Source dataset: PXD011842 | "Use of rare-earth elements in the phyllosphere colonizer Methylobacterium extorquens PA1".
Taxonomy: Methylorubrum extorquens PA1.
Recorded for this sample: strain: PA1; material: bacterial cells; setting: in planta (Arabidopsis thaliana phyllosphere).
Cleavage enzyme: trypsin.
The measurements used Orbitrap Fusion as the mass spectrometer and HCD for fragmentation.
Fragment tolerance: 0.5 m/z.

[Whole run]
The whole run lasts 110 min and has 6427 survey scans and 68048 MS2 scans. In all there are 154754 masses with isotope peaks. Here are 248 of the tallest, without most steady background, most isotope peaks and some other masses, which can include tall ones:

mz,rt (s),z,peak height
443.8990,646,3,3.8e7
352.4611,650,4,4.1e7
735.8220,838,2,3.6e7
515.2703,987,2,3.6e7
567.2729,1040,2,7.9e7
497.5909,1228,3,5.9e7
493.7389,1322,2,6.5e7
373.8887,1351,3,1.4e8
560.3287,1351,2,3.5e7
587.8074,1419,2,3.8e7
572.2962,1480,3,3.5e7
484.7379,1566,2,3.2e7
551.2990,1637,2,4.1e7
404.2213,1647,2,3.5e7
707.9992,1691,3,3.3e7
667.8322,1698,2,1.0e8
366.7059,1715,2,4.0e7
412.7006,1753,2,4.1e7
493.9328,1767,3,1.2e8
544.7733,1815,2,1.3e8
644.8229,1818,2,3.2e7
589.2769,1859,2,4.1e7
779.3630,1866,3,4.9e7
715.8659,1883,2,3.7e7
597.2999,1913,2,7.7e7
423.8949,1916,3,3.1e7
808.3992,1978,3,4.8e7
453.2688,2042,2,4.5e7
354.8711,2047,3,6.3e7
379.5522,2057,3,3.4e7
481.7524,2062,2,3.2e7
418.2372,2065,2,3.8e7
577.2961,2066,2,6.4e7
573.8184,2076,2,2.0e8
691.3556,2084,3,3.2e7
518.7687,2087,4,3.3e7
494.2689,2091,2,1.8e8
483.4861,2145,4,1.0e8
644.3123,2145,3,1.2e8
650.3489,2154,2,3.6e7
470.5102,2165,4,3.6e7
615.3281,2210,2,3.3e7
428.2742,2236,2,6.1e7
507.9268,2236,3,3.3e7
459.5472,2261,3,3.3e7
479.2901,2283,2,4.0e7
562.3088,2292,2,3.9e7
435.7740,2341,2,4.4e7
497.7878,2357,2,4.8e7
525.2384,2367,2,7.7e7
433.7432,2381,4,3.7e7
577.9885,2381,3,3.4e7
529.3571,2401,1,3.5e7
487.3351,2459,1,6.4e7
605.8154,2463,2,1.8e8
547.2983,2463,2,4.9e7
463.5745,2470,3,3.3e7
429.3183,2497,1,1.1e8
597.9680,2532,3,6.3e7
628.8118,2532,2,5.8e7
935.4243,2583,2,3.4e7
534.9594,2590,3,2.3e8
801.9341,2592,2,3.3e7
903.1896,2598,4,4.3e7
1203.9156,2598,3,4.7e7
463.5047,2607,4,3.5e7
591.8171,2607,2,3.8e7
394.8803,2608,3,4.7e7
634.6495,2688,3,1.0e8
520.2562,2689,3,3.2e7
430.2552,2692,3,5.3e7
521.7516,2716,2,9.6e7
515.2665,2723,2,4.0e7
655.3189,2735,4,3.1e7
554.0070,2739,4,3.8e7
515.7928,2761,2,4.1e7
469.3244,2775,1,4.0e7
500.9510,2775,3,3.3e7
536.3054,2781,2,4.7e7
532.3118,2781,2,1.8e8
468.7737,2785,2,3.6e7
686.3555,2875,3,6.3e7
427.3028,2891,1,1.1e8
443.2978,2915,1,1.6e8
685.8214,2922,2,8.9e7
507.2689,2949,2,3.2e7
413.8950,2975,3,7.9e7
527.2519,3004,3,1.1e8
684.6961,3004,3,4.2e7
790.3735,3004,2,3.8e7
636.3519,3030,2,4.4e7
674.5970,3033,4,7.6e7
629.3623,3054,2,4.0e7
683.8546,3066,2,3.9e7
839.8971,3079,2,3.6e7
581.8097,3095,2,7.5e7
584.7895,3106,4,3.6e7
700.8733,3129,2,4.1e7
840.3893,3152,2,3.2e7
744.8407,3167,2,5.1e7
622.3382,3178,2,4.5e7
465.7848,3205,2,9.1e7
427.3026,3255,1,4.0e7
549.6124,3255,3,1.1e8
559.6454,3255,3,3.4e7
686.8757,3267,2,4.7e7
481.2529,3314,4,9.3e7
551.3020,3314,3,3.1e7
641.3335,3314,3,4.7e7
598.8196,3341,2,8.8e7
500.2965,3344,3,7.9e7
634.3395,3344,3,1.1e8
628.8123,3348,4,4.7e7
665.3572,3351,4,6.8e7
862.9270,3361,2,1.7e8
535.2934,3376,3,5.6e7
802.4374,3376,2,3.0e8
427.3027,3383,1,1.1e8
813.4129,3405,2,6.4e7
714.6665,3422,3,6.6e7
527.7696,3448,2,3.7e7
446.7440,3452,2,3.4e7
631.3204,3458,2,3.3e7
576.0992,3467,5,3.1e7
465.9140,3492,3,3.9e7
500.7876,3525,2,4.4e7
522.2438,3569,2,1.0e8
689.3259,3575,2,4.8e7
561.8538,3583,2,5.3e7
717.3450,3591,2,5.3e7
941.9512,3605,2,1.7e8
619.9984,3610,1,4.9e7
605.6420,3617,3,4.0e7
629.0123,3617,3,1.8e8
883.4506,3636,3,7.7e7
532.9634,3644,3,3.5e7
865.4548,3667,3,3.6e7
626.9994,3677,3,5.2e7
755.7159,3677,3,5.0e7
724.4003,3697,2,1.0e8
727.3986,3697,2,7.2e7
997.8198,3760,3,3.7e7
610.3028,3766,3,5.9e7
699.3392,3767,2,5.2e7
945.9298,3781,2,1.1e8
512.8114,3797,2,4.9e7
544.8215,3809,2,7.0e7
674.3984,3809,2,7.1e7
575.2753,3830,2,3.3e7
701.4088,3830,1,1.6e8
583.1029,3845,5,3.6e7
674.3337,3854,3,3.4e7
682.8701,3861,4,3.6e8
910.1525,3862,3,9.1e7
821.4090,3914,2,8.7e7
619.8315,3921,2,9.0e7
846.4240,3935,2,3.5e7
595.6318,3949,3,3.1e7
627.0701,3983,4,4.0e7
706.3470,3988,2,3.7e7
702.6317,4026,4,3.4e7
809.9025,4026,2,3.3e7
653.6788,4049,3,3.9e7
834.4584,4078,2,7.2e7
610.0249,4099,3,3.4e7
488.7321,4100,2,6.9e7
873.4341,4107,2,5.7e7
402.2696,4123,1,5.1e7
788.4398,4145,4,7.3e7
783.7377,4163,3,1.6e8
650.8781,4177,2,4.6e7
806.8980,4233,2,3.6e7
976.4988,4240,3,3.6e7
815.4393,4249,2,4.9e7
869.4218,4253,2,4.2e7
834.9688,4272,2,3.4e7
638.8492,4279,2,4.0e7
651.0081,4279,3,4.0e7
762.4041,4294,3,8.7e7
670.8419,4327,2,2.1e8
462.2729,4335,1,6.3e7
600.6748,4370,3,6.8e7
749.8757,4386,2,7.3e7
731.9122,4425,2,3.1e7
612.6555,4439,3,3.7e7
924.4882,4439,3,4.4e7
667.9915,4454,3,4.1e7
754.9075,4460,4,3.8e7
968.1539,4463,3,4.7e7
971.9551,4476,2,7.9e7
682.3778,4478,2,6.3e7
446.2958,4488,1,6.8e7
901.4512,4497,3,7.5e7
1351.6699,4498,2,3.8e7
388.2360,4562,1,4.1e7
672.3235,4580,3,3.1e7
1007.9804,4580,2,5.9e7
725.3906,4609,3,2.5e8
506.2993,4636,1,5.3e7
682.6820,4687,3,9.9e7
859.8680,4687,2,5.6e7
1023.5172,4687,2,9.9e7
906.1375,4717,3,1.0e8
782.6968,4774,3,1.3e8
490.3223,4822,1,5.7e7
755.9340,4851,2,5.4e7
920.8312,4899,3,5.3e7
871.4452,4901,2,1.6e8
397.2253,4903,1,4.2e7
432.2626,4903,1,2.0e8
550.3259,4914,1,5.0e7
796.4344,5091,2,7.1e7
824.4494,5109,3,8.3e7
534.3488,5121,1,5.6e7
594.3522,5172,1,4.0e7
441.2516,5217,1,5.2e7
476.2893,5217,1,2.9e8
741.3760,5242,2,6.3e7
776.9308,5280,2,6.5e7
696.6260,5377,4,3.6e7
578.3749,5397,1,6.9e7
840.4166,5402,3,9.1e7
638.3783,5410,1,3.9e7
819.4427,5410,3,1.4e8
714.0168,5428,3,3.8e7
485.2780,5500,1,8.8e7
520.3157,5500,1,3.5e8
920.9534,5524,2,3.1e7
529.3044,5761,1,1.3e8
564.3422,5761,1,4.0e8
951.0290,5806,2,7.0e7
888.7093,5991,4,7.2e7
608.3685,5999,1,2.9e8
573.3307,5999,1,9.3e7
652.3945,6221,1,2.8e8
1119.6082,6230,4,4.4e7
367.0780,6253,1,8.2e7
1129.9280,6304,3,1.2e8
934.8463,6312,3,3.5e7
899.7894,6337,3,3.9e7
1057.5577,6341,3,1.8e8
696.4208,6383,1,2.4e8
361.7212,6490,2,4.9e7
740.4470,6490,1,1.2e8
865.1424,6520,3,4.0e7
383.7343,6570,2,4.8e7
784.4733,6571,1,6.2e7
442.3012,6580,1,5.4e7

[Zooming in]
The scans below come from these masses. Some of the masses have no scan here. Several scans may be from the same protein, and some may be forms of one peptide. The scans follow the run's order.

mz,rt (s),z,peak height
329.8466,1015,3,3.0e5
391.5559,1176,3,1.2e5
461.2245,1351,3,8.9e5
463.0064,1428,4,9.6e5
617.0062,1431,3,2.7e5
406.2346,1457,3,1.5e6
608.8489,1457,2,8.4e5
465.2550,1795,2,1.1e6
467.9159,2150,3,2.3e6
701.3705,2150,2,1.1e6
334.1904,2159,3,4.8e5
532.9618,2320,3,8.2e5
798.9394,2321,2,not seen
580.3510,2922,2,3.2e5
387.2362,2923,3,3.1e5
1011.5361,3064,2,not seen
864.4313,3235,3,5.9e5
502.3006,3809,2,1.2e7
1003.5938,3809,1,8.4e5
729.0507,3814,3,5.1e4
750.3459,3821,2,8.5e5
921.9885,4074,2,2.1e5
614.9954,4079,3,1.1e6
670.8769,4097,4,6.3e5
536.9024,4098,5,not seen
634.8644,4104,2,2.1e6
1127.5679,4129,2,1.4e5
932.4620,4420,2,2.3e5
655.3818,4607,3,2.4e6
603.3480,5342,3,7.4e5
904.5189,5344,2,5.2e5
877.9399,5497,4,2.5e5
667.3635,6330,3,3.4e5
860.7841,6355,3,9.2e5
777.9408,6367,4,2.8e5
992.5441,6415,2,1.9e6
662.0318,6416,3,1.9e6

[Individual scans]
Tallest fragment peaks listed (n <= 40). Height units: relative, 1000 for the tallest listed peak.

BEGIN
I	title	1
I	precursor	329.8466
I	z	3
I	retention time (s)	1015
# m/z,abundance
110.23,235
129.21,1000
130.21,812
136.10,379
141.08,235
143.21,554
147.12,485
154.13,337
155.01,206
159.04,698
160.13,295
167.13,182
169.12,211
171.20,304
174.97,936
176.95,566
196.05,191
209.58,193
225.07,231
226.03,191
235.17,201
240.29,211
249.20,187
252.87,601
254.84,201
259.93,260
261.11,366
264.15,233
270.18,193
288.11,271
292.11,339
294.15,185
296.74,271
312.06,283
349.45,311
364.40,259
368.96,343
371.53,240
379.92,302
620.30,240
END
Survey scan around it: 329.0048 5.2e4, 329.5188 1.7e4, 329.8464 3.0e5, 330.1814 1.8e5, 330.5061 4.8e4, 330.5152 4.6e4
Peak labels: y1+ = 147.12 | y2+ = 294.15 | y4++ = 259.93 | b2+ = 143.21 | y1-H2O+ = 129.21 | b3-H2O+ = 240.29 | immonium H = 110.23
Call: AADLVHSFK, toss-up

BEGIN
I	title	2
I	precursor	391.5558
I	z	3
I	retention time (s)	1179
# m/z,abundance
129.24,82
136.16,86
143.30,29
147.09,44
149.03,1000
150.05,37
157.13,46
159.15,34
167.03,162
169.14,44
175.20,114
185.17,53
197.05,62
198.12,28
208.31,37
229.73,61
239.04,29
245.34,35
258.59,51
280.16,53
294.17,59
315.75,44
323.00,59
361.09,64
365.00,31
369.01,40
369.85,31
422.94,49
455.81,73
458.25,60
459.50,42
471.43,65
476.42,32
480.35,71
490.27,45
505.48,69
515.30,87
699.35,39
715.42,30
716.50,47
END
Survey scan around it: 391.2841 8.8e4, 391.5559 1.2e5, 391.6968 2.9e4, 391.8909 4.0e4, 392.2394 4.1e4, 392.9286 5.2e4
Peak labels: y1+ = 175.20 | y4+ = 458.25 | y5+ = 515.30 | y9++ = 455.81 | y10++ = 505.48 | b4+ = 490.27 | b7+ = 715.42 | y1-H2O+ = 157.13 | immonium Y = 136.16
Call: YVRAPAGPVSR, near certain

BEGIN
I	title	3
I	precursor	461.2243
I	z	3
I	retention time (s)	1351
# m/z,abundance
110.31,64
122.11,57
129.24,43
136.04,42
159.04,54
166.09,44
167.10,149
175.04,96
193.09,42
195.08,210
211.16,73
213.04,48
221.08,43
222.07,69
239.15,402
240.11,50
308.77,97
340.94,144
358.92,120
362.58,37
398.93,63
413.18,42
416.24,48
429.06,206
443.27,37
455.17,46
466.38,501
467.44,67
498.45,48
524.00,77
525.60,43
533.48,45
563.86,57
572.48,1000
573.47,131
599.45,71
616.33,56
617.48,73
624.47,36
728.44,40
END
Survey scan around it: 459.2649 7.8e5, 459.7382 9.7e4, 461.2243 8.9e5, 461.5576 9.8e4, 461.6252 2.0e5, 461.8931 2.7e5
Peak labels: y1+ = 175.04 | y5+ = 616.33 | y5++ = 308.77 | y7++ = 466.38 | y8++ = 524.00 | y9++ = 572.48 | b2+ = 239.15 | b2-H2O+ = 221.08 | a2+ = 211.16 | immonium W = 159.04
Call: THPDWEGEVRR, near certain

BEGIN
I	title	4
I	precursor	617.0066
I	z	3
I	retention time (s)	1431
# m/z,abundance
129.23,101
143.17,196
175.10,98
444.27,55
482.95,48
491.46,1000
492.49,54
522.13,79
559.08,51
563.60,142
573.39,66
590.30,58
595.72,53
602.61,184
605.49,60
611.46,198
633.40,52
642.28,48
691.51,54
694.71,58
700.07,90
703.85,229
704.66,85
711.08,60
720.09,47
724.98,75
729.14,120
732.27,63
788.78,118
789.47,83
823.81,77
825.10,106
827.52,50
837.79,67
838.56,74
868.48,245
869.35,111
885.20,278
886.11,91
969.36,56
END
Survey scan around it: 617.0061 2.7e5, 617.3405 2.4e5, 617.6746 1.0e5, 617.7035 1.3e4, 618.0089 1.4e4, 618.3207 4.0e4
Peak labels: y1+ = 175.10 | y7+ = 827.52 | y9++ = 491.46 | y13++ = 703.85 | b4+ = 444.27 | b6+ = 642.28 | b8+ = 868.48 | b15++ = 788.78 | b8+ iso1 = 869.35
Call: SAERPTPEPGRGQVLVR, near certain

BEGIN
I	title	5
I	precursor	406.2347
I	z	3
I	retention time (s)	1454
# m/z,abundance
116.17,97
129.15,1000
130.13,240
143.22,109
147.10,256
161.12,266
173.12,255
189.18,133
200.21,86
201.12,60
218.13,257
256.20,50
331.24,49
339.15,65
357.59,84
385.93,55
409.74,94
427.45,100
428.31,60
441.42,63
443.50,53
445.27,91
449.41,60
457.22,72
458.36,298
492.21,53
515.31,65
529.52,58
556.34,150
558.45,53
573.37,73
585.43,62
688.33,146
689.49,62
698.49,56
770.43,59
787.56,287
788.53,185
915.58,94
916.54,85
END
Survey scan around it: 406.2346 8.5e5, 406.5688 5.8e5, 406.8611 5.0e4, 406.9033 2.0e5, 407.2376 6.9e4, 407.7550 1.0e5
Peak labels: y1+ = 147.10 | y2+ = 218.13 | y3+ = 331.24 | y4+ = 445.27 | y5+ = 573.37 | y6+ = 688.33 | y7+ = 787.56 | y8+ = 915.58 | y8++ = 458.36 | y10++ = 558.45 | b2+ = 189.18 | y1-H2O+ = 129.15 | y2-H2O+ = 200.21 | y5-NH3+ = 556.34 | y7-NH3+ = 770.43 | y8-H2O++ = 449.41 | b5-H2O++ = 256.20 | a2+ = 161.12 | y6+ iso1 = 689.49 | y7+ iso1 = 788.53
Call: TSIKVDQNIAK, near certain

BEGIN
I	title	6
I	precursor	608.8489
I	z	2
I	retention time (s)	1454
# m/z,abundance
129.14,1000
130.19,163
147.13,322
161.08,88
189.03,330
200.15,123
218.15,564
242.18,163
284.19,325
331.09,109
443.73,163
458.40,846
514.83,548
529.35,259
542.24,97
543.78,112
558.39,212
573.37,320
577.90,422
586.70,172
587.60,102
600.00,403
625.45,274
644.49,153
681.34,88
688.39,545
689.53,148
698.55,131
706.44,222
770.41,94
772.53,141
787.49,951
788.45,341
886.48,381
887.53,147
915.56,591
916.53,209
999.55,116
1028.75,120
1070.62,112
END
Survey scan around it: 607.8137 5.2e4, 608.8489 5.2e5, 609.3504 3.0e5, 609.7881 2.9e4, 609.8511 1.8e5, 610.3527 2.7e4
Same neutral mass as scan 5, in a different charge state and at about the same time. The peaks in common include that scan's y1+, y2+, y5+, y6+, y7+, y8+, y8++ and y10++.
Peak labels: y1+ = 147.13 | y2+ = 218.15 | y5+ = 573.37 | y6+ = 688.39 | y7+ = 787.49 | y8+ = 915.56 | y8++ = 458.40 | y9+ = 1028.75 | y9++ = 514.83 | y10++ = 558.39 | b2+ = 189.03 | b5+ = 529.35 | b6+ = 644.49 | b7+ = 772.53 | b8+ = 886.48 | b8++ = 443.73 | b9+ = 999.55 | b10+ = 1070.62 | y1-H2O+ = 129.14 | y2-H2O+ = 200.15 | y7-NH3+ = 770.41 | b3-H2O+ = 284.19 | a2+ = 161.08 | prec-H2O++ = 600.00 | y6+ iso1 = 689.53 | y7+ iso1 = 788.45 | b8+ iso1 = 887.53 | y8+ iso1 = 916.53
Call: TSIKVDQNIAK, near certain

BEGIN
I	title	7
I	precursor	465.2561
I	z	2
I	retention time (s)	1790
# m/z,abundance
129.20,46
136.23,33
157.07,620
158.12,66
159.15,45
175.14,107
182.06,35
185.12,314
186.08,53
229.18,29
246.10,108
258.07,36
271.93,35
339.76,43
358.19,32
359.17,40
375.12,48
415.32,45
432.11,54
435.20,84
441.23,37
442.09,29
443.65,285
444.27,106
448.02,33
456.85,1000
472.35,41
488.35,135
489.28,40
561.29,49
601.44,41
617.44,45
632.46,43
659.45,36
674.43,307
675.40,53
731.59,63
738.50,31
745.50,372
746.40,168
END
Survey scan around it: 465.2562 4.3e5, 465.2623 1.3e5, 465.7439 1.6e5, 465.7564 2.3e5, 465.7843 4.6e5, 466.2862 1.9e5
Peak labels: y1+ = 175.14 | y2+ = 246.10 | y3+ = 375.12 | y4+ = 488.35 | y5+ = 617.44 | y6+ = 674.43 | y7+ = 745.50 | b2+ = 185.12 | y2-NH3+ = 229.18 | y3-NH3+ = 358.19 | a2+ or y1-H2O+ = 157.07 | y4+ iso1 = 489.28 | y6+ iso1 = 675.40 | y7+ iso1 = 746.40
Call: ALAGEIEAR, near certain

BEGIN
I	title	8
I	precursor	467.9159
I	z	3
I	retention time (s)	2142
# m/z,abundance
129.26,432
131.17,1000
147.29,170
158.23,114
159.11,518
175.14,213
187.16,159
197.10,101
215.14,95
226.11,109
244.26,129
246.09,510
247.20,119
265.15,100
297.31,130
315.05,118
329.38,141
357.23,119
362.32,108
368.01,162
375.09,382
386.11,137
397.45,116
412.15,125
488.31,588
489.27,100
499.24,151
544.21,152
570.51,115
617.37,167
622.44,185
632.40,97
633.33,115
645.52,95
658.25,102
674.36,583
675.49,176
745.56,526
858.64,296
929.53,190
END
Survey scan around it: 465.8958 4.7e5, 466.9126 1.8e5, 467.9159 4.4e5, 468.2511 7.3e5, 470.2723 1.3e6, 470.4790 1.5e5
Against scan 7, this peptide measures about 472.23 Da heavier. The peaks in common include that scan's y1+, y2+, y3+, y4+, y5+, y6+ and y7+.
Peak labels: y1+ = 175.14 | y2+ = 246.09 | y3+ = 375.09 | y4+ = 488.31 | y5+ = 617.37 | y6+ = 674.36 | y7+ = 745.56 | y9+ = 929.53 | y12++ = 622.44 | y13++ = 658.25 | b2+ = 159.11 | b6+ = 544.21 | b7++ = 329.38 | y3-H2O+ = 357.23 | a2+ = 131.17 | y4+ iso1 = 489.27 | y6+ iso1 = 675.49
Call: SAADKALAGEIEAR, near certain

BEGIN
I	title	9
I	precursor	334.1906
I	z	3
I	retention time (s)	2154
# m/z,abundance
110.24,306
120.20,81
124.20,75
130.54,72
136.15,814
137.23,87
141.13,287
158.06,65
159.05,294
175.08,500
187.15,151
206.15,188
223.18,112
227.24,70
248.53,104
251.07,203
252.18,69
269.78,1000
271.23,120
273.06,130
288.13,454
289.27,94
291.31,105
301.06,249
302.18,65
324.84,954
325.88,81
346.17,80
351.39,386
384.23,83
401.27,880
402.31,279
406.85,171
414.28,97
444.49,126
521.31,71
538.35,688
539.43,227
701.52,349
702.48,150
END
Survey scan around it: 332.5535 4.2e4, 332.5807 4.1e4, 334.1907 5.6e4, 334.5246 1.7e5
Peak labels: y1+ = 175.08 | y2+ = 288.13 | y3+ = 401.27 | y4+ = 538.35 | y4++ = 269.78 | y5+ = 701.52 | y5++ = 351.39 | y7++ = 444.49 | b5++ = 301.06 | y1-NH3+ = 158.06 | y3-NH3+ = 384.23 | y4-NH3+ = 521.31 | y6-H2O++ = 406.85 | b4-H2O++ = 223.18 | immonium H = 110.24 | immonium Y = 136.15 | y3+ iso1 = 402.31 | y4+ iso1 = 539.43 | y5+ iso1 = 702.48
Call: IGEYHLLR, near certain

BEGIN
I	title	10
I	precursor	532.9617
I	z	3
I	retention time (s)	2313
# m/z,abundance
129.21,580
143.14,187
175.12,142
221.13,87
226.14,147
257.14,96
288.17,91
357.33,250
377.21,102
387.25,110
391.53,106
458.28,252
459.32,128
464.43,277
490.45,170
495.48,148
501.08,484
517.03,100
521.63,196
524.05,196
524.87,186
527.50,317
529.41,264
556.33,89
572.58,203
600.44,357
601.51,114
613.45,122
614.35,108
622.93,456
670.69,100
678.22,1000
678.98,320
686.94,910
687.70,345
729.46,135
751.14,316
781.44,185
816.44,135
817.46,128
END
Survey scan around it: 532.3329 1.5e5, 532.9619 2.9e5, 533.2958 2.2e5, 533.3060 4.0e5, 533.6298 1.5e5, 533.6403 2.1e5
Peak labels: y1+ = 175.12 | y3+ = 387.25 | y4+ = 458.28 | y5+ = 529.41 | y6+ = 600.44 | y7+ = 729.46 | y8+ = 816.44 | b6+ = 613.45 | b8+ = 781.44 | b8++ = 391.53 | y2-NH3+ = 257.14 | b10-H2O++ = 490.45 | a2+ = 143.14 | y6+ iso1 = 601.51
Call: GIQKGEPASEAAALVR, near certain

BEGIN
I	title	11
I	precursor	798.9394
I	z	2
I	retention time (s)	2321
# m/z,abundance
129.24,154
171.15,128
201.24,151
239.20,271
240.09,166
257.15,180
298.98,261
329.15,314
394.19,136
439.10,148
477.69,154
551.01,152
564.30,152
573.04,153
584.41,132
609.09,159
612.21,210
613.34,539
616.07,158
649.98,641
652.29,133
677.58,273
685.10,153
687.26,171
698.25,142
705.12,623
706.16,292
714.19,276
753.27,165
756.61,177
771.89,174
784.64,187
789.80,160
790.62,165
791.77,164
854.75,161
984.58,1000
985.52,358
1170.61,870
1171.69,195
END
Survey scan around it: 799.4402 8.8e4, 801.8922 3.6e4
Peak labels: y10+ = 984.58 | y12+ = 1170.61 | y13++ = 649.98 | y14++ = 714.19 | b2+ = 171.15 | b3+ = 298.98 | b6+ = 613.34 | y2-NH3+ = 257.15 | y14-H2O++ = 705.12 | prec-H2O++ = 789.80 | y10+ iso1 = 985.52 | y12+ iso1 = 1171.69
Call: GIQKGEPASEAAALVR, very likely

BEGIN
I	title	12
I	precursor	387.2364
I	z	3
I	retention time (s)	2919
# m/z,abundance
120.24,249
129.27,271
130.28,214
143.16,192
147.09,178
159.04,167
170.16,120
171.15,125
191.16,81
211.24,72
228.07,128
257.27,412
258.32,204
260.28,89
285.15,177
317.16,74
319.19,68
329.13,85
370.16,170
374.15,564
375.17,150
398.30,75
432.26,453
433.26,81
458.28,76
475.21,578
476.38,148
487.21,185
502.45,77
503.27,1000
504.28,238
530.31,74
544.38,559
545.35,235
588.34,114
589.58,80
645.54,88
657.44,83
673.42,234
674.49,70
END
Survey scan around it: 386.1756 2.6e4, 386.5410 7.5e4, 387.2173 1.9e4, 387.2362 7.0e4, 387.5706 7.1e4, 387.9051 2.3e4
Peak labels: y1+ = 147.09 | y2+ = 260.28 | y3+ = 317.16 | y3++ = 159.04 | y4+ = 374.15 | y5+ = 487.21 | y6+ = 544.38 | y7+ = 657.44 | y7++ = 329.13 | y11++ = 502.45 | b2+ = 228.07 | b4+ = 432.26 | b5+ = 503.27 | b7+ = 673.42 | b2-NH3+ = 211.24 | immonium F = 120.24 | b4+ iso1 = 433.26 | b5+ iso1 = 504.28 | y6+ iso1 = 545.35 | b7+ iso1 = 674.49
Call: RAFGALGIGGLK, near certain

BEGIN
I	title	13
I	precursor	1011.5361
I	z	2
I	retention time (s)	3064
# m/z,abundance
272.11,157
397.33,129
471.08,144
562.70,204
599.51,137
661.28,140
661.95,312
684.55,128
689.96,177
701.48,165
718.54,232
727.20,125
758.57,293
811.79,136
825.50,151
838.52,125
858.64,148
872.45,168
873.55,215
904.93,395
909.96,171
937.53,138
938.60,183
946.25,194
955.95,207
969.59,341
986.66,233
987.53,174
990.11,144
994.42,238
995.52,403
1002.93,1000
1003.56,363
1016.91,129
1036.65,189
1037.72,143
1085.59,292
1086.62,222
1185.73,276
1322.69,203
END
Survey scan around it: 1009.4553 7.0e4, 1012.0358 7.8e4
Peak labels: y8+ = 758.57 | y10+ = 986.66 | y11+ = 1085.59 | y19++ = 904.93 | b9+ = 838.52 | b10+ = 937.53 | b11+ = 1036.65 | b15++ = 689.96 | y10-NH3+ = 969.59 | y20-H2O++ = 946.25 | b8+ or y7+ = 701.48 | prec-H2O++ = 1002.93 | y10+ iso1 = 987.53 | b11+ iso1 = 1037.72 | y11+ iso1 = 1086.62
Call: LTGGTGVDHVVEVGGTGTLPR, near certain

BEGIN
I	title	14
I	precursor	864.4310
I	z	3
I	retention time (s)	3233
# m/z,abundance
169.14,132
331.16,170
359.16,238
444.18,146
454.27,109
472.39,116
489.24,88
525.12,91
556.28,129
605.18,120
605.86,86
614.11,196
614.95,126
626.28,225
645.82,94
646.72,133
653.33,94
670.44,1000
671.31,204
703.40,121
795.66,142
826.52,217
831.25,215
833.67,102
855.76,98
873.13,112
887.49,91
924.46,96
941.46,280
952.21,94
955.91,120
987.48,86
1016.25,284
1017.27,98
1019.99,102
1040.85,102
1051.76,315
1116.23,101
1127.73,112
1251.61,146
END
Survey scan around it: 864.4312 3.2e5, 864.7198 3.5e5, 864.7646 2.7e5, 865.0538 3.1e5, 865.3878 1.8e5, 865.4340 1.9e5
Peak labels: y13++ = 645.82 | y14++ = 703.40 | y16++ = 795.66 | y17++ = 831.25 | y18++ = 887.49 | y19++ = 952.21 | y20++ = 987.48 | y21++ = 1016.25 | y22++ = 1051.76 | y23++ = 1116.23
Call: ATSTEAGAELAALDARPSATAAGSVM(ox)R, very likely

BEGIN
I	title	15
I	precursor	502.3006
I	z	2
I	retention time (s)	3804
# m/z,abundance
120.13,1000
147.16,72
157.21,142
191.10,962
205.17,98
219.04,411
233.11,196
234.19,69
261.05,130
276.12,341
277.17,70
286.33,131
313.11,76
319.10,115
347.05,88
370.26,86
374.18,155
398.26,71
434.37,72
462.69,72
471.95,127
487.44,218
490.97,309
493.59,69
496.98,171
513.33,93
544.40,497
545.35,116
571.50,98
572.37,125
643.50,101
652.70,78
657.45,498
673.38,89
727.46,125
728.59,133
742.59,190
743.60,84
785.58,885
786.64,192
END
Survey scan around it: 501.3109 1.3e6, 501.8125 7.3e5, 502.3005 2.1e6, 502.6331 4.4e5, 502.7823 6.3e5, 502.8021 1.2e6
Relative to scan 12, this peptide measures about 156.10 Da lighter. Shared peaks include scan 12's y1+, y4+, y5+, y6+ and y7+. Moved by the same mass: that scan's b4+ to 276.12 (b3+ here), b5+ to 347.05 (b4+ here).
Peak labels: y1+ = 147.16 | y4+ = 374.18 | y5+ = 487.44 | y6+ = 544.40 | y7+ = 657.45 | y8+ = 728.59 | y9+ = 785.58 | b2+ = 219.04 | b3+ = 276.12 | b4+ = 347.05 | a2+ = 191.10 | a4+ = 319.10 | prec-H2O++ = 493.59 | immonium F = 120.13 | y6+ iso1 = 545.35 | y9+ iso1 = 786.64
Call: AFGALGIGGLK, near certain

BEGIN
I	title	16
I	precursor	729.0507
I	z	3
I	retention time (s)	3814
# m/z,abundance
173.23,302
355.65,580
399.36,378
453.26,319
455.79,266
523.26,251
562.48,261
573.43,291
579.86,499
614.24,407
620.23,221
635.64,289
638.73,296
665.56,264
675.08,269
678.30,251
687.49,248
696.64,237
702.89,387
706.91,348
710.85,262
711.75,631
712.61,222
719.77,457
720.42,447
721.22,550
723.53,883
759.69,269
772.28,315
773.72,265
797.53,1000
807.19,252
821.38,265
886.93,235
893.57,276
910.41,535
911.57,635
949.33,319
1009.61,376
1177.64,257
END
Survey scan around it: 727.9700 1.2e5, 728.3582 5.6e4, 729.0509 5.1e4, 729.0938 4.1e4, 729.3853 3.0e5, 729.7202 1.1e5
Peak labels: y5+ = 573.43 | y7+ = 797.53 | y7++ = 399.36 | y8+ = 910.41 | y8++ = 455.79 | y9+ = 1009.61 | b9++ = 453.26 | b13++ = 638.73 | b16++ = 807.19 | b19++ = 949.33 | b11-H2O++ = 523.26 | b12-H2O++ = 579.86
Call: ADRFASAADASLVLSHDGIIR, very likely

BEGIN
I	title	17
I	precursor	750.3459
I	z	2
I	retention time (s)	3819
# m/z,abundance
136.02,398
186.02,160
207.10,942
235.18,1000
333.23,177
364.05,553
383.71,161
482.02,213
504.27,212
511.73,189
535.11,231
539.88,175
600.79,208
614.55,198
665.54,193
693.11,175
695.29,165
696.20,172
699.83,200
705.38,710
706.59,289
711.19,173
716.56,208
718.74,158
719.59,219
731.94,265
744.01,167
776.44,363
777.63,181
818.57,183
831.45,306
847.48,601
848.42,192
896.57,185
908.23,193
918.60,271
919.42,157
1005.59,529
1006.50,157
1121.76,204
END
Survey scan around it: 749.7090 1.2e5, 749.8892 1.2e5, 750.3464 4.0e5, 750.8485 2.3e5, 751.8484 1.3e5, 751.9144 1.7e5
Peak labels: y2+ = 333.23 | y6+ = 705.38 | y7+ = 776.44 | y8+ = 847.48 | y9+ = 918.60 | y10+ = 1005.59 | b2+ = 235.18 | b3+ = 364.05 | a2+ = 207.10 | immonium Y = 136.02 | y7+ iso1 = 777.63 | y8+ iso1 = 848.42 | y9+ iso1 = 919.42 | y10+ iso1 = 1006.50
Call: AYEMSAAAGLDSWK, near certain

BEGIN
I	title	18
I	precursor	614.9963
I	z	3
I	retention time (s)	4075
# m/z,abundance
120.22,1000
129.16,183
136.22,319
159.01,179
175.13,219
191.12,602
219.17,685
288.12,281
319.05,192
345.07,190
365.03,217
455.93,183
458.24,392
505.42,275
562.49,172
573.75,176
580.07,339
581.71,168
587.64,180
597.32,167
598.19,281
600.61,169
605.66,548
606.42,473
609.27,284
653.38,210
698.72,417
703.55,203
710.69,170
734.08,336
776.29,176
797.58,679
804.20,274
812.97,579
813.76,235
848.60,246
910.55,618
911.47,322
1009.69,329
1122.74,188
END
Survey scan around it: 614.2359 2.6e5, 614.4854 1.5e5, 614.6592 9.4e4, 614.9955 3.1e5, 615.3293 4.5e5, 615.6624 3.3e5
Relative to scan 16, this peptide measures about 342.16 Da lighter. Recurring here: scan 16's y7+, y8+, y8++ and y9+.
Peak labels: y1+ = 175.13 | y4+ = 458.24 | y7+ = 797.58 | y8+ = 910.55 | y8++ = 455.93 | y9+ = 1009.69 | y9++ = 505.42 | y10+ = 1122.74 | y11++ = 605.66 | y13++ = 698.72 | y14++ = 734.08 | y16++ = 812.97 | y17++ = 848.60 | b2+ = 219.17 | y16-H2O++ = 804.20 | a2+ = 191.12 | y2+ or b3-H2O+ = 288.12 | prec-H2O+++ = 609.27 | immonium F = 120.22 | y8+ iso1 = 911.47
Call: FASAADASLVLSHDGIIR, near certain

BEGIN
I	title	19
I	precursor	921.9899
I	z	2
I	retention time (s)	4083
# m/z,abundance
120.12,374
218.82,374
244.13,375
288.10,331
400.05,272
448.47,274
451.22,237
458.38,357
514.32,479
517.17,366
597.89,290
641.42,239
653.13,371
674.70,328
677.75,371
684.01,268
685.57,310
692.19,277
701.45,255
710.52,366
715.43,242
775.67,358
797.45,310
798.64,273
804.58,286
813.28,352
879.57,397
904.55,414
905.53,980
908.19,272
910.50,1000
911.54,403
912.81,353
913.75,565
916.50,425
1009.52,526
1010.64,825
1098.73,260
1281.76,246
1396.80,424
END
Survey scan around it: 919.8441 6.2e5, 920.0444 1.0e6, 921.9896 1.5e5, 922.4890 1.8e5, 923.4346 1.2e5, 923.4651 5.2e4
The same neutral mass as scan 18, at another charge and at about the same time. Shared peaks include scan 18's y4+, y7+, y8+, y9+ and y16++.
Peak labels: y2+ = 288.10 | y4+ = 458.38 | y6+ = 710.52 | y7+ = 797.45 | y8+ = 910.50 | y9+ = 1009.52 | y16++ = 813.28 | b5+ = 448.47 | y6-H2O+ = 692.19 | prec-H2O++ = 912.81 | y8+ iso1 = 911.54
Call: FASAADASLVLSHDGIIR, very likely

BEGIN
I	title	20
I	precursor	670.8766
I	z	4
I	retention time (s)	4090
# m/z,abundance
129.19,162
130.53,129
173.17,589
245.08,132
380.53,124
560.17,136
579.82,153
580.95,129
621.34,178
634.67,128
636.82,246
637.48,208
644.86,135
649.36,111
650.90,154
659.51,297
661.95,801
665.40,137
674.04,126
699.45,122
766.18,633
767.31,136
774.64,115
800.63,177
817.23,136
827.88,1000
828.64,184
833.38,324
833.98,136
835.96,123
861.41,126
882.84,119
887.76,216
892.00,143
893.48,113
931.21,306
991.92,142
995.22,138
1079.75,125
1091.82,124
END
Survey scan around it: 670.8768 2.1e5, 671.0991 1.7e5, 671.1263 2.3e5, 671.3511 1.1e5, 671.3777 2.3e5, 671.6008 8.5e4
Peak labels: y2++ = 130.53 | y7+ = 699.45 | y15++ = 833.38 | y16++ = 882.84 | y17++ = 931.21 | y17+++ = 621.34 | y18++ = 995.22 | y21+++ = 766.18 | y23+++ = 827.88 | b18++ = 991.92 | b20++ = 1091.82 | y1-H2O+ = 129.19 | a2+ = 173.17
Call: SIALHGIKPVIDRVYGFDEAPAALK, very likely

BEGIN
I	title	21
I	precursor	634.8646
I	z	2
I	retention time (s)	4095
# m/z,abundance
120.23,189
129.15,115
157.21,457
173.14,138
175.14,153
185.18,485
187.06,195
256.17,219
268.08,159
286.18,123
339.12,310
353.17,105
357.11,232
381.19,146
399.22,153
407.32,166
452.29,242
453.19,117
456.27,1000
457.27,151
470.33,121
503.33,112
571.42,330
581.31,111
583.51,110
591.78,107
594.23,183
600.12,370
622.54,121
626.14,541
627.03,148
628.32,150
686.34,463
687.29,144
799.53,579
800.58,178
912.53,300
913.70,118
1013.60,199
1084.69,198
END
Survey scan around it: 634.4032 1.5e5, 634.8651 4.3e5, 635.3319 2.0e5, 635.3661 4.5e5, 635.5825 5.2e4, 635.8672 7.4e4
Peak labels: y1+ = 175.14 | y4+ = 456.27 | y5+ = 571.42 | y6+ = 686.34 | y7+ = 799.53 | y8+ = 912.53 | y9+ = 1013.60 | y10+ = 1084.69 | b2+ = 185.18 | b3+ = 256.17 | b4+ = 357.11 | b5+ = 470.33 | b6+ = 583.51 | b5-H2O+ = 452.29 | a2+ = 157.21 | prec-H2O++ = 626.14 | y4+ iso1 = 457.27 | y6+ iso1 = 687.29 | y7+ iso1 = 800.58 | y8+ iso1 = 913.70
Call: ALATLIDDPALR, near certain

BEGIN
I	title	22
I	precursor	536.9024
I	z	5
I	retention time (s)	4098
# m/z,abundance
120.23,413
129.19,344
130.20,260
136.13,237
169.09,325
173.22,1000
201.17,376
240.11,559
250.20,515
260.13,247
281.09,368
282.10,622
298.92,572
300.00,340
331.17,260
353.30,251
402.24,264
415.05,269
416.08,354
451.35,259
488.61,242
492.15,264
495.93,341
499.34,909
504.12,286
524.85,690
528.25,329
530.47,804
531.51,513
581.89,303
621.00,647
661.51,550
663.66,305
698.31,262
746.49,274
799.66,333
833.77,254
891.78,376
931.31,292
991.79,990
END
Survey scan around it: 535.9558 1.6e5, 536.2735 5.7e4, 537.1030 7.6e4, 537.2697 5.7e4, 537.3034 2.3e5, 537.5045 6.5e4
Peak labels: y2+ = 260.13 | y3+ = 331.17 | y4+ = 402.24 | y5+ = 499.34 | y5++ = 250.20 | y17++ = 931.31 | b2+ = 201.17 | b18++ = 991.79 | b18+++ = 661.51 | y1-H2O+ = 129.19 | a2+ = 173.22 | immonium F = 120.23 | immonium Y = 136.13
Call: SIALHGIKPVIDRVYGFDEAPAALK, very likely

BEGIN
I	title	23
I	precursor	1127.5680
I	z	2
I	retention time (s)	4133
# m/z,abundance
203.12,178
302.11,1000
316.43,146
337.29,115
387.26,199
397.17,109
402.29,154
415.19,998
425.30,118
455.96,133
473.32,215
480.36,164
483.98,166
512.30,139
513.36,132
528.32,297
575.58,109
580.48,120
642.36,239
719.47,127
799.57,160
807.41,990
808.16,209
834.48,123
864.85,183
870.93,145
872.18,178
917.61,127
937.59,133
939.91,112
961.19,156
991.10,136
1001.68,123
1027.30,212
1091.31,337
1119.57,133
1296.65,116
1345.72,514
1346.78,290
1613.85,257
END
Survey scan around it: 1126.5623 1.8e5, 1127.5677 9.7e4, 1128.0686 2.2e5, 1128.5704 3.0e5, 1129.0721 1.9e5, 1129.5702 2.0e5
Peak labels: -
Call: unknown

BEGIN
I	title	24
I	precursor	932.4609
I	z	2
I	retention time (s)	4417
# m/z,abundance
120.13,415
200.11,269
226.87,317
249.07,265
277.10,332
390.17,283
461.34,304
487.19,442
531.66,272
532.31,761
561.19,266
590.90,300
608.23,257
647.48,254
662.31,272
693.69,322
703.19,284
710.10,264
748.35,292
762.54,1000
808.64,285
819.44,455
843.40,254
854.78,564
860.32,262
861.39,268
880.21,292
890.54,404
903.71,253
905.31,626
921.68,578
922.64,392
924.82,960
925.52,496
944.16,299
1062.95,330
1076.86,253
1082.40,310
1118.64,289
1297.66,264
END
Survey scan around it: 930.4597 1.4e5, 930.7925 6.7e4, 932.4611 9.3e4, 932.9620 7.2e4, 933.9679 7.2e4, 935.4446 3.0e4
Peak labels: y4+ = 532.31 | y7+ = 861.39 | b2+ = 277.10 | b3+ = 390.17 | b4+ = 461.34 | y7-H2O+ = 843.40 | a2+ = 249.07
Call: FELAVAASDVEAEPPYR, very likely

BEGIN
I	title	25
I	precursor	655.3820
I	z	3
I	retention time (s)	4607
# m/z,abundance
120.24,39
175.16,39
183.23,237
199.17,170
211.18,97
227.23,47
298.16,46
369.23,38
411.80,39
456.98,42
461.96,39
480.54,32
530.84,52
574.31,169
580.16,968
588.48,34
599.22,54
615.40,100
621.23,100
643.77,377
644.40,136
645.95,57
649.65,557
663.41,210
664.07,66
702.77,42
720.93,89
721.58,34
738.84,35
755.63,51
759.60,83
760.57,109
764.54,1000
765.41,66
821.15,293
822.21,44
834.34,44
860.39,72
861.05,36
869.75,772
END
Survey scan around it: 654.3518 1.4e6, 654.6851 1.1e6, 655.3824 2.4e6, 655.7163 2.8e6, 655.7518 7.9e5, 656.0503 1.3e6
Peak labels: y1+ = 175.16 | y6+ = 615.40 | y12++ = 599.22 | y14++ = 663.41 | y15++ = 720.93 | y16++ = 764.54 | y17++ = 821.15 | y18++ = 869.75 | y18+++ = 580.16 | b2+ = 227.23 | b6-H2O+ = 621.23 | a2+ = 199.17 | b12-H2O++ or y18-H2O+++ = 574.31 | prec-H2O+++ = 649.65
Call: LIPLSDGAGEIVALGAGVRR, very likely

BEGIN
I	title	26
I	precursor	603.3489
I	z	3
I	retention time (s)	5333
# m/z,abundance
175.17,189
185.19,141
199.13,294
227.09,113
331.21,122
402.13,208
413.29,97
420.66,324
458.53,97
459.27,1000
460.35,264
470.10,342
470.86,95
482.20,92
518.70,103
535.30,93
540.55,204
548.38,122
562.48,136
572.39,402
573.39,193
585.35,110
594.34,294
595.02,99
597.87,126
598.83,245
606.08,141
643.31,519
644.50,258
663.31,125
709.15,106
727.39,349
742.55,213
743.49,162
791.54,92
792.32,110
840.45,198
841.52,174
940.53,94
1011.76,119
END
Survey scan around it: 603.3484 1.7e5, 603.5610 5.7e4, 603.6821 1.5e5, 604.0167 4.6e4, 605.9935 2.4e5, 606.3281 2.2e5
Compared with scan 25, this peptide measures about 156.10 Da lighter. Recurring here: that scan's b2+ and y1+. Moved by the same mass, divided by the ion's charge: that scan's y6+ to 459.27 (y5+ here), y14++ to 585.35 (y13++ here), y18++ to 791.54 (y17++ here).
Peak labels: y1+ = 175.17 | y3+ = 331.21 | y4+ = 402.13 | y5+ = 459.27 | y6+ = 572.39 | y7+ = 643.31 | y8+ = 742.55 | y13++ = 585.35 | y17++ = 791.54 | b2+ = 227.09 | a2+ = 199.13 | y5+ iso1 = 460.35 | y6+ iso1 = 573.39 | y7+ iso1 = 644.50
Call: LIPLSDGAGEIVALGAGVR, near certain

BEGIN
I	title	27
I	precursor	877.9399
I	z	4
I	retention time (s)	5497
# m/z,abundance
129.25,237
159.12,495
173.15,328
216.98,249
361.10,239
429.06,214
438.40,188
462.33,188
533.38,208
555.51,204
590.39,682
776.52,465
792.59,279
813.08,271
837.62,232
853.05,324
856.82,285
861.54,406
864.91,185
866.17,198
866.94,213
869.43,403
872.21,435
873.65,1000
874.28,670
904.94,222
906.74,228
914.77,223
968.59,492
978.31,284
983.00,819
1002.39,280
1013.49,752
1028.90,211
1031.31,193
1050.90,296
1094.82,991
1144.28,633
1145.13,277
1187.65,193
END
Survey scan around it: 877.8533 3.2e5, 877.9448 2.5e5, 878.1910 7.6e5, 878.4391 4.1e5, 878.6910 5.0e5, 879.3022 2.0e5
Peak labels: y3+ = 361.10 | y4+ = 462.33 | y5+ = 533.38 | y6+ = 590.39 | y7+ = 776.52 | b2+ = 129.25 | b4++ = 216.98 | b8++ = 438.40 | b15++ = 813.08 | b16++ = 869.43 | b17++ = 904.94 | b19++ = 1013.49 | b20++ = 1094.82 | b21++ = 1144.28 | b22++ = 1187.65 | prec-H2O++++ = 873.65 | immonium W = 159.12
Call: AGRFENLSLTLVDHALATDYVSEETWGATSVR, near certain

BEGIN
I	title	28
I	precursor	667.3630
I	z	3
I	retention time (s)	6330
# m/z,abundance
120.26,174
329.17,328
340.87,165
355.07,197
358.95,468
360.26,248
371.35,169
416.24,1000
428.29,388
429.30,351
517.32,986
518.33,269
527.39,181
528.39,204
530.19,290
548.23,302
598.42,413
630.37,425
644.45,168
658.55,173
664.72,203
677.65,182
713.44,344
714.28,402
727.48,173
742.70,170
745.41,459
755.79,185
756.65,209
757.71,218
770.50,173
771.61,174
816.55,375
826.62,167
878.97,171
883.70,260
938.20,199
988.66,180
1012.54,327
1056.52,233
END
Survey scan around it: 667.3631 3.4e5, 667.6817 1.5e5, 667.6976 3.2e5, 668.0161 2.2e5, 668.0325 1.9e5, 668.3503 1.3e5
Peak labels: y4+ = 416.24 | y5+ = 517.32 | y6+ = 630.37 | y7+ = 745.41 | y8+ = 816.55 | y10+ = 988.66 | b7+ = 770.50 | b9+ = 1012.54 | b14++ = 742.70 | y7-H2O+ = 727.48 | y5+ iso1 = 518.33
Call: LLGPLM(ox)EIETAADLTGLAR, near certain

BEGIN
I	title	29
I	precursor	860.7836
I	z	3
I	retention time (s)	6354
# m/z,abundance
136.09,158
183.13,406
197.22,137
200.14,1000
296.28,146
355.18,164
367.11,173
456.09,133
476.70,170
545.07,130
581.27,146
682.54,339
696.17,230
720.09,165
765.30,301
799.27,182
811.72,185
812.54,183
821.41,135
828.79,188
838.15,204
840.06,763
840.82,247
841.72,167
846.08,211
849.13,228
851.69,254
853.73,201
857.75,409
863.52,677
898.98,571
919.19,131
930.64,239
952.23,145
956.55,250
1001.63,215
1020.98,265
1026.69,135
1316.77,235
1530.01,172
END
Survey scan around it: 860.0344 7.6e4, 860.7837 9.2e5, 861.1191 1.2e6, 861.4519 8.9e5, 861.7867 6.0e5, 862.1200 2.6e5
Peak labels: -
Call: none found

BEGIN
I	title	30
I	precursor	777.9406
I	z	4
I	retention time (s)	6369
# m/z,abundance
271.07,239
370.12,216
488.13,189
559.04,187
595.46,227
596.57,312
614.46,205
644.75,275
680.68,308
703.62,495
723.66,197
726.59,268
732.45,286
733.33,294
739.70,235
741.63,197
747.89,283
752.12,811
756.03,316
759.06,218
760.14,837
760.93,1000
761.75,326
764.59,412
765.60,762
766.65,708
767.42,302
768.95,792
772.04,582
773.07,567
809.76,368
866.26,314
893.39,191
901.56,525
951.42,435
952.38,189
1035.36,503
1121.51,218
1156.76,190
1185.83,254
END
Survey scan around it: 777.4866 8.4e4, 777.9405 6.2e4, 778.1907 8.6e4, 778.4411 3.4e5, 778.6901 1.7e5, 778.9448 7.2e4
Peak labels: y5+ = 595.46 | y6+ = 732.45 | y12++ = 703.62 | y13++ = 760.14 | y14++ = 809.76 | y15++ = 866.26 | y16++ = 901.56 | y17++ = 951.42 | y19++ = 1035.36 | y21++ = 1121.51 | y21+++ = 747.89 | y22++ = 1156.76 | b3+ = 271.07 | b4+ = 370.12
Call: AAQVVGTLGAGDPAVALVLAM(ox)TLLQHGLIHR, very likely

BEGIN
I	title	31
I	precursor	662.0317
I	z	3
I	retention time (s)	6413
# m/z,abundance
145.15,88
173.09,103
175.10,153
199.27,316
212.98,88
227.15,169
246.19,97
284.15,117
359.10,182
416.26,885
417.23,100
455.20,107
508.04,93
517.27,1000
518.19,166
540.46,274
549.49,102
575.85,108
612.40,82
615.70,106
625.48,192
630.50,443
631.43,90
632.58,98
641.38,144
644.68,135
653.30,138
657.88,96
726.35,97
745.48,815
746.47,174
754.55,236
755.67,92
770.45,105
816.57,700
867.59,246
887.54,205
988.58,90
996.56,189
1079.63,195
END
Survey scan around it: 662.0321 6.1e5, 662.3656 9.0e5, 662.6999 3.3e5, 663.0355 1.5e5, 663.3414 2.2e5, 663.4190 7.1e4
Compared with scan 28, the neutral mass is about 15.99 Da lighter. The peaks in common include that scan's y4+, y5+, y6+, y7+, y8+ and y10+. Shifted by that mass: that scan's b7+ to 754.55, b9+ to 996.56.
Peak labels: y1+ = 175.10 | y2+ = 246.19 | y3+ = 359.10 | y4+ = 416.26 | y5+ = 517.27 | y6+ = 630.50 | y7+ = 745.48 | y8+ = 816.57 | y9+ = 887.54 | y10+ = 988.58 | y12++ = 615.70 | b2+ = 227.15 | b3+ = 284.15 | b6+ = 625.48 | b7+ = 754.55 | b8+ = 867.59 | b9+ = 996.56 | b10++ = 549.49 | y6-H2O+ = 612.40 | b10-H2O+ = 1079.63 | b10-H2O++ = 540.46 | b11-H2O++ = 575.85 | a2+ = 199.27 | y4+ iso1 = 417.23 | y5+ iso1 = 518.19 | y6+ iso1 = 631.43 | y7+ iso1 = 746.47 | b7+ iso1 = 755.67
Call: LLGPLMEIETAADLTGLAR, near certain

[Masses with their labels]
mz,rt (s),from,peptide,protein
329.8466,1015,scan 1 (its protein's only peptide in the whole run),AADLVHSFK (only a guess),"histidine kinase (A0AAX3WG86), if the peptide is right (rests on one peptide)"
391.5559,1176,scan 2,YVRAPAGPVSR,Uncharacterized protein (A0A1S1P2M6)
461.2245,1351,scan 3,THPDWEGEVRR,a variant or close relative of Putative alcohol dehydrogenase (A0A2N9APC4)
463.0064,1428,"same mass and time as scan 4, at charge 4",SAERPTPEPGRGQVLVR,a variant or close relative of Putative alcohol dehydrogenase (A0A2N9APC4)
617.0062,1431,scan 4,SAERPTPEPGRGQVLVR,a variant or close relative of Putative alcohol dehydrogenase (A0A2N9APC4)
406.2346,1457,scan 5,TSIKVDQNIAK,Helicase domain protein (B7KSF4)
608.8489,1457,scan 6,TSIKVDQNIAK,Helicase domain protein (B7KSF4)
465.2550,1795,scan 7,ALAGEIEAR,Helicase domain protein (B7KSF4)
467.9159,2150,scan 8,SAADKALAGEIEAR,Helicase domain protein (B7KSF4)
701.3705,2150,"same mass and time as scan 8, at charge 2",SAADKALAGEIEAR,Helicase domain protein (B7KSF4)
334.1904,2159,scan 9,IGEYHLLR,Glycosyl transferase family 1 (A0A1S1P7L8)
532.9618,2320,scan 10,GIQKGEPASEAAALVR,Glycosyl transferase family 1 (A0A1S1P7L8)
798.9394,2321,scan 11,GIQKGEPASEAAALVR,Glycosyl transferase family 1 (A0A1S1P7L8)
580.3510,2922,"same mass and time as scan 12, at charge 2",RAFGALGIGGLK,mtdA
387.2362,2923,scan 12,RAFGALGIGGLK,mtdA
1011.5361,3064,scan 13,LTGGTGVDHVVEVGGTGTLPR,Putative alcohol dehydrogenase (A0A2N9APC4)
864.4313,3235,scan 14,ATSTEAGAELAALDARPSATAAGSVM(ox)R,Glycosyl transferase family 1 (A0A1S1P7L8)
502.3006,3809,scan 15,AFGALGIGGLK,mtdA
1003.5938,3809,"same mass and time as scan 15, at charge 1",AFGALGIGGLK,mtdA
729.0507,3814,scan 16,ADRFASAADASLVLSHDGIIR,Helicase domain protein (B7KSF4)
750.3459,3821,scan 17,AYEMSAAAGLDSWK,Putative alcohol dehydrogenase (A0A2N9APC4)
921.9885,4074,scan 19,FASAADASLVLSHDGIIR,Helicase domain protein (B7KSF4)
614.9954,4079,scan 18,FASAADASLVLSHDGIIR,Helicase domain protein (B7KSF4)
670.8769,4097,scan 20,SIALHGIKPVIDRVYGFDEAPAALK,Putative alcohol dehydrogenase (A0A2N9APC4)
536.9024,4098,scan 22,SIALHGIKPVIDRVYGFDEAPAALK,Putative alcohol dehydrogenase (A0A2N9APC4)
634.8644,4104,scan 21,ALATLIDDPALR,Glycosyl transferase family 1 (A0A1S1P7L8)
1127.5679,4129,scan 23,unassigned,-
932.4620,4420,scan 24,FELAVAASDVEAEPPYR,Glycosyl transferase family 1 (A0A1S1P7L8)
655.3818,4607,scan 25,LIPLSDGAGEIVALGAGVRR,Putative alcohol dehydrogenase (A0A2N9APC4)
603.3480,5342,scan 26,LIPLSDGAGEIVALGAGVR,Putative alcohol dehydrogenase (A0A2N9APC4)
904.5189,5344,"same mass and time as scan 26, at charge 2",LIPLSDGAGEIVALGAGVR,Putative alcohol dehydrogenase (A0A2N9APC4)
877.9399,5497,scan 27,AGRFENLSLTLVDHALATDYVSEETWGATSVR,Glycosyl transferase family 1 (A0A1S1P7L8)
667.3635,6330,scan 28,LLGPLM(ox)EIETAADLTGLAR,Helicase domain protein (B7KSF4)
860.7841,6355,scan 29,unassigned,-
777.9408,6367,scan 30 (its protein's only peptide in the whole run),AAQVVGTLGAGDPAVALVLAM(ox)TLLQHGLIHR,Acyl-CoA/acyl-ACP dehydrogenase (A0AAX3WKY4) (rests on one peptide)
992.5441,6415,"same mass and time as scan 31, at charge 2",LLGPLMEIETAADLTGLAR,Helicase domain protein (B7KSF4)
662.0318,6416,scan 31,LLGPLMEIETAADLTGLAR,Helicase domain protein (B7KSF4)

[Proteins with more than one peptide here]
- Scans 3, 4, 13, 17, 20, 22, 25 and 26: 7 peptides of Putative alcohol dehydrogenase (TK0001_2593, A0A2N9APC4, Methylorubrum extorquens) or of its close relatives.
- Scans 5, 6, 7, 8, 16, 18, 19, 28 and 31: 6 peptides of Helicase domain protein (Mchl_4857, B7KSF4, Methylorubrum extorquens). These scans cover residues 535-569, 620-638 and 725-735 of its 1136 residues.
- Scans 9, 10, 11, 14, 21, 24 and 27: 6 peptides of Glycosyl transferase family 1 (BK022_06615, A0A1S1P7L8, Methylorubrum extorquens). These scans cover residues 249-264, 327-334, 797-808, 855-881, 924-940 and 1136-1167 of its 1303 residues.
- Scans 12 and 15: 2 peptides of Methylenetetrahydrofolate dehydrogenase (mtdA, A0A1P8QVR4, Methylorubrum extorquens). These scans cover residues 245-256 of its 288 residues.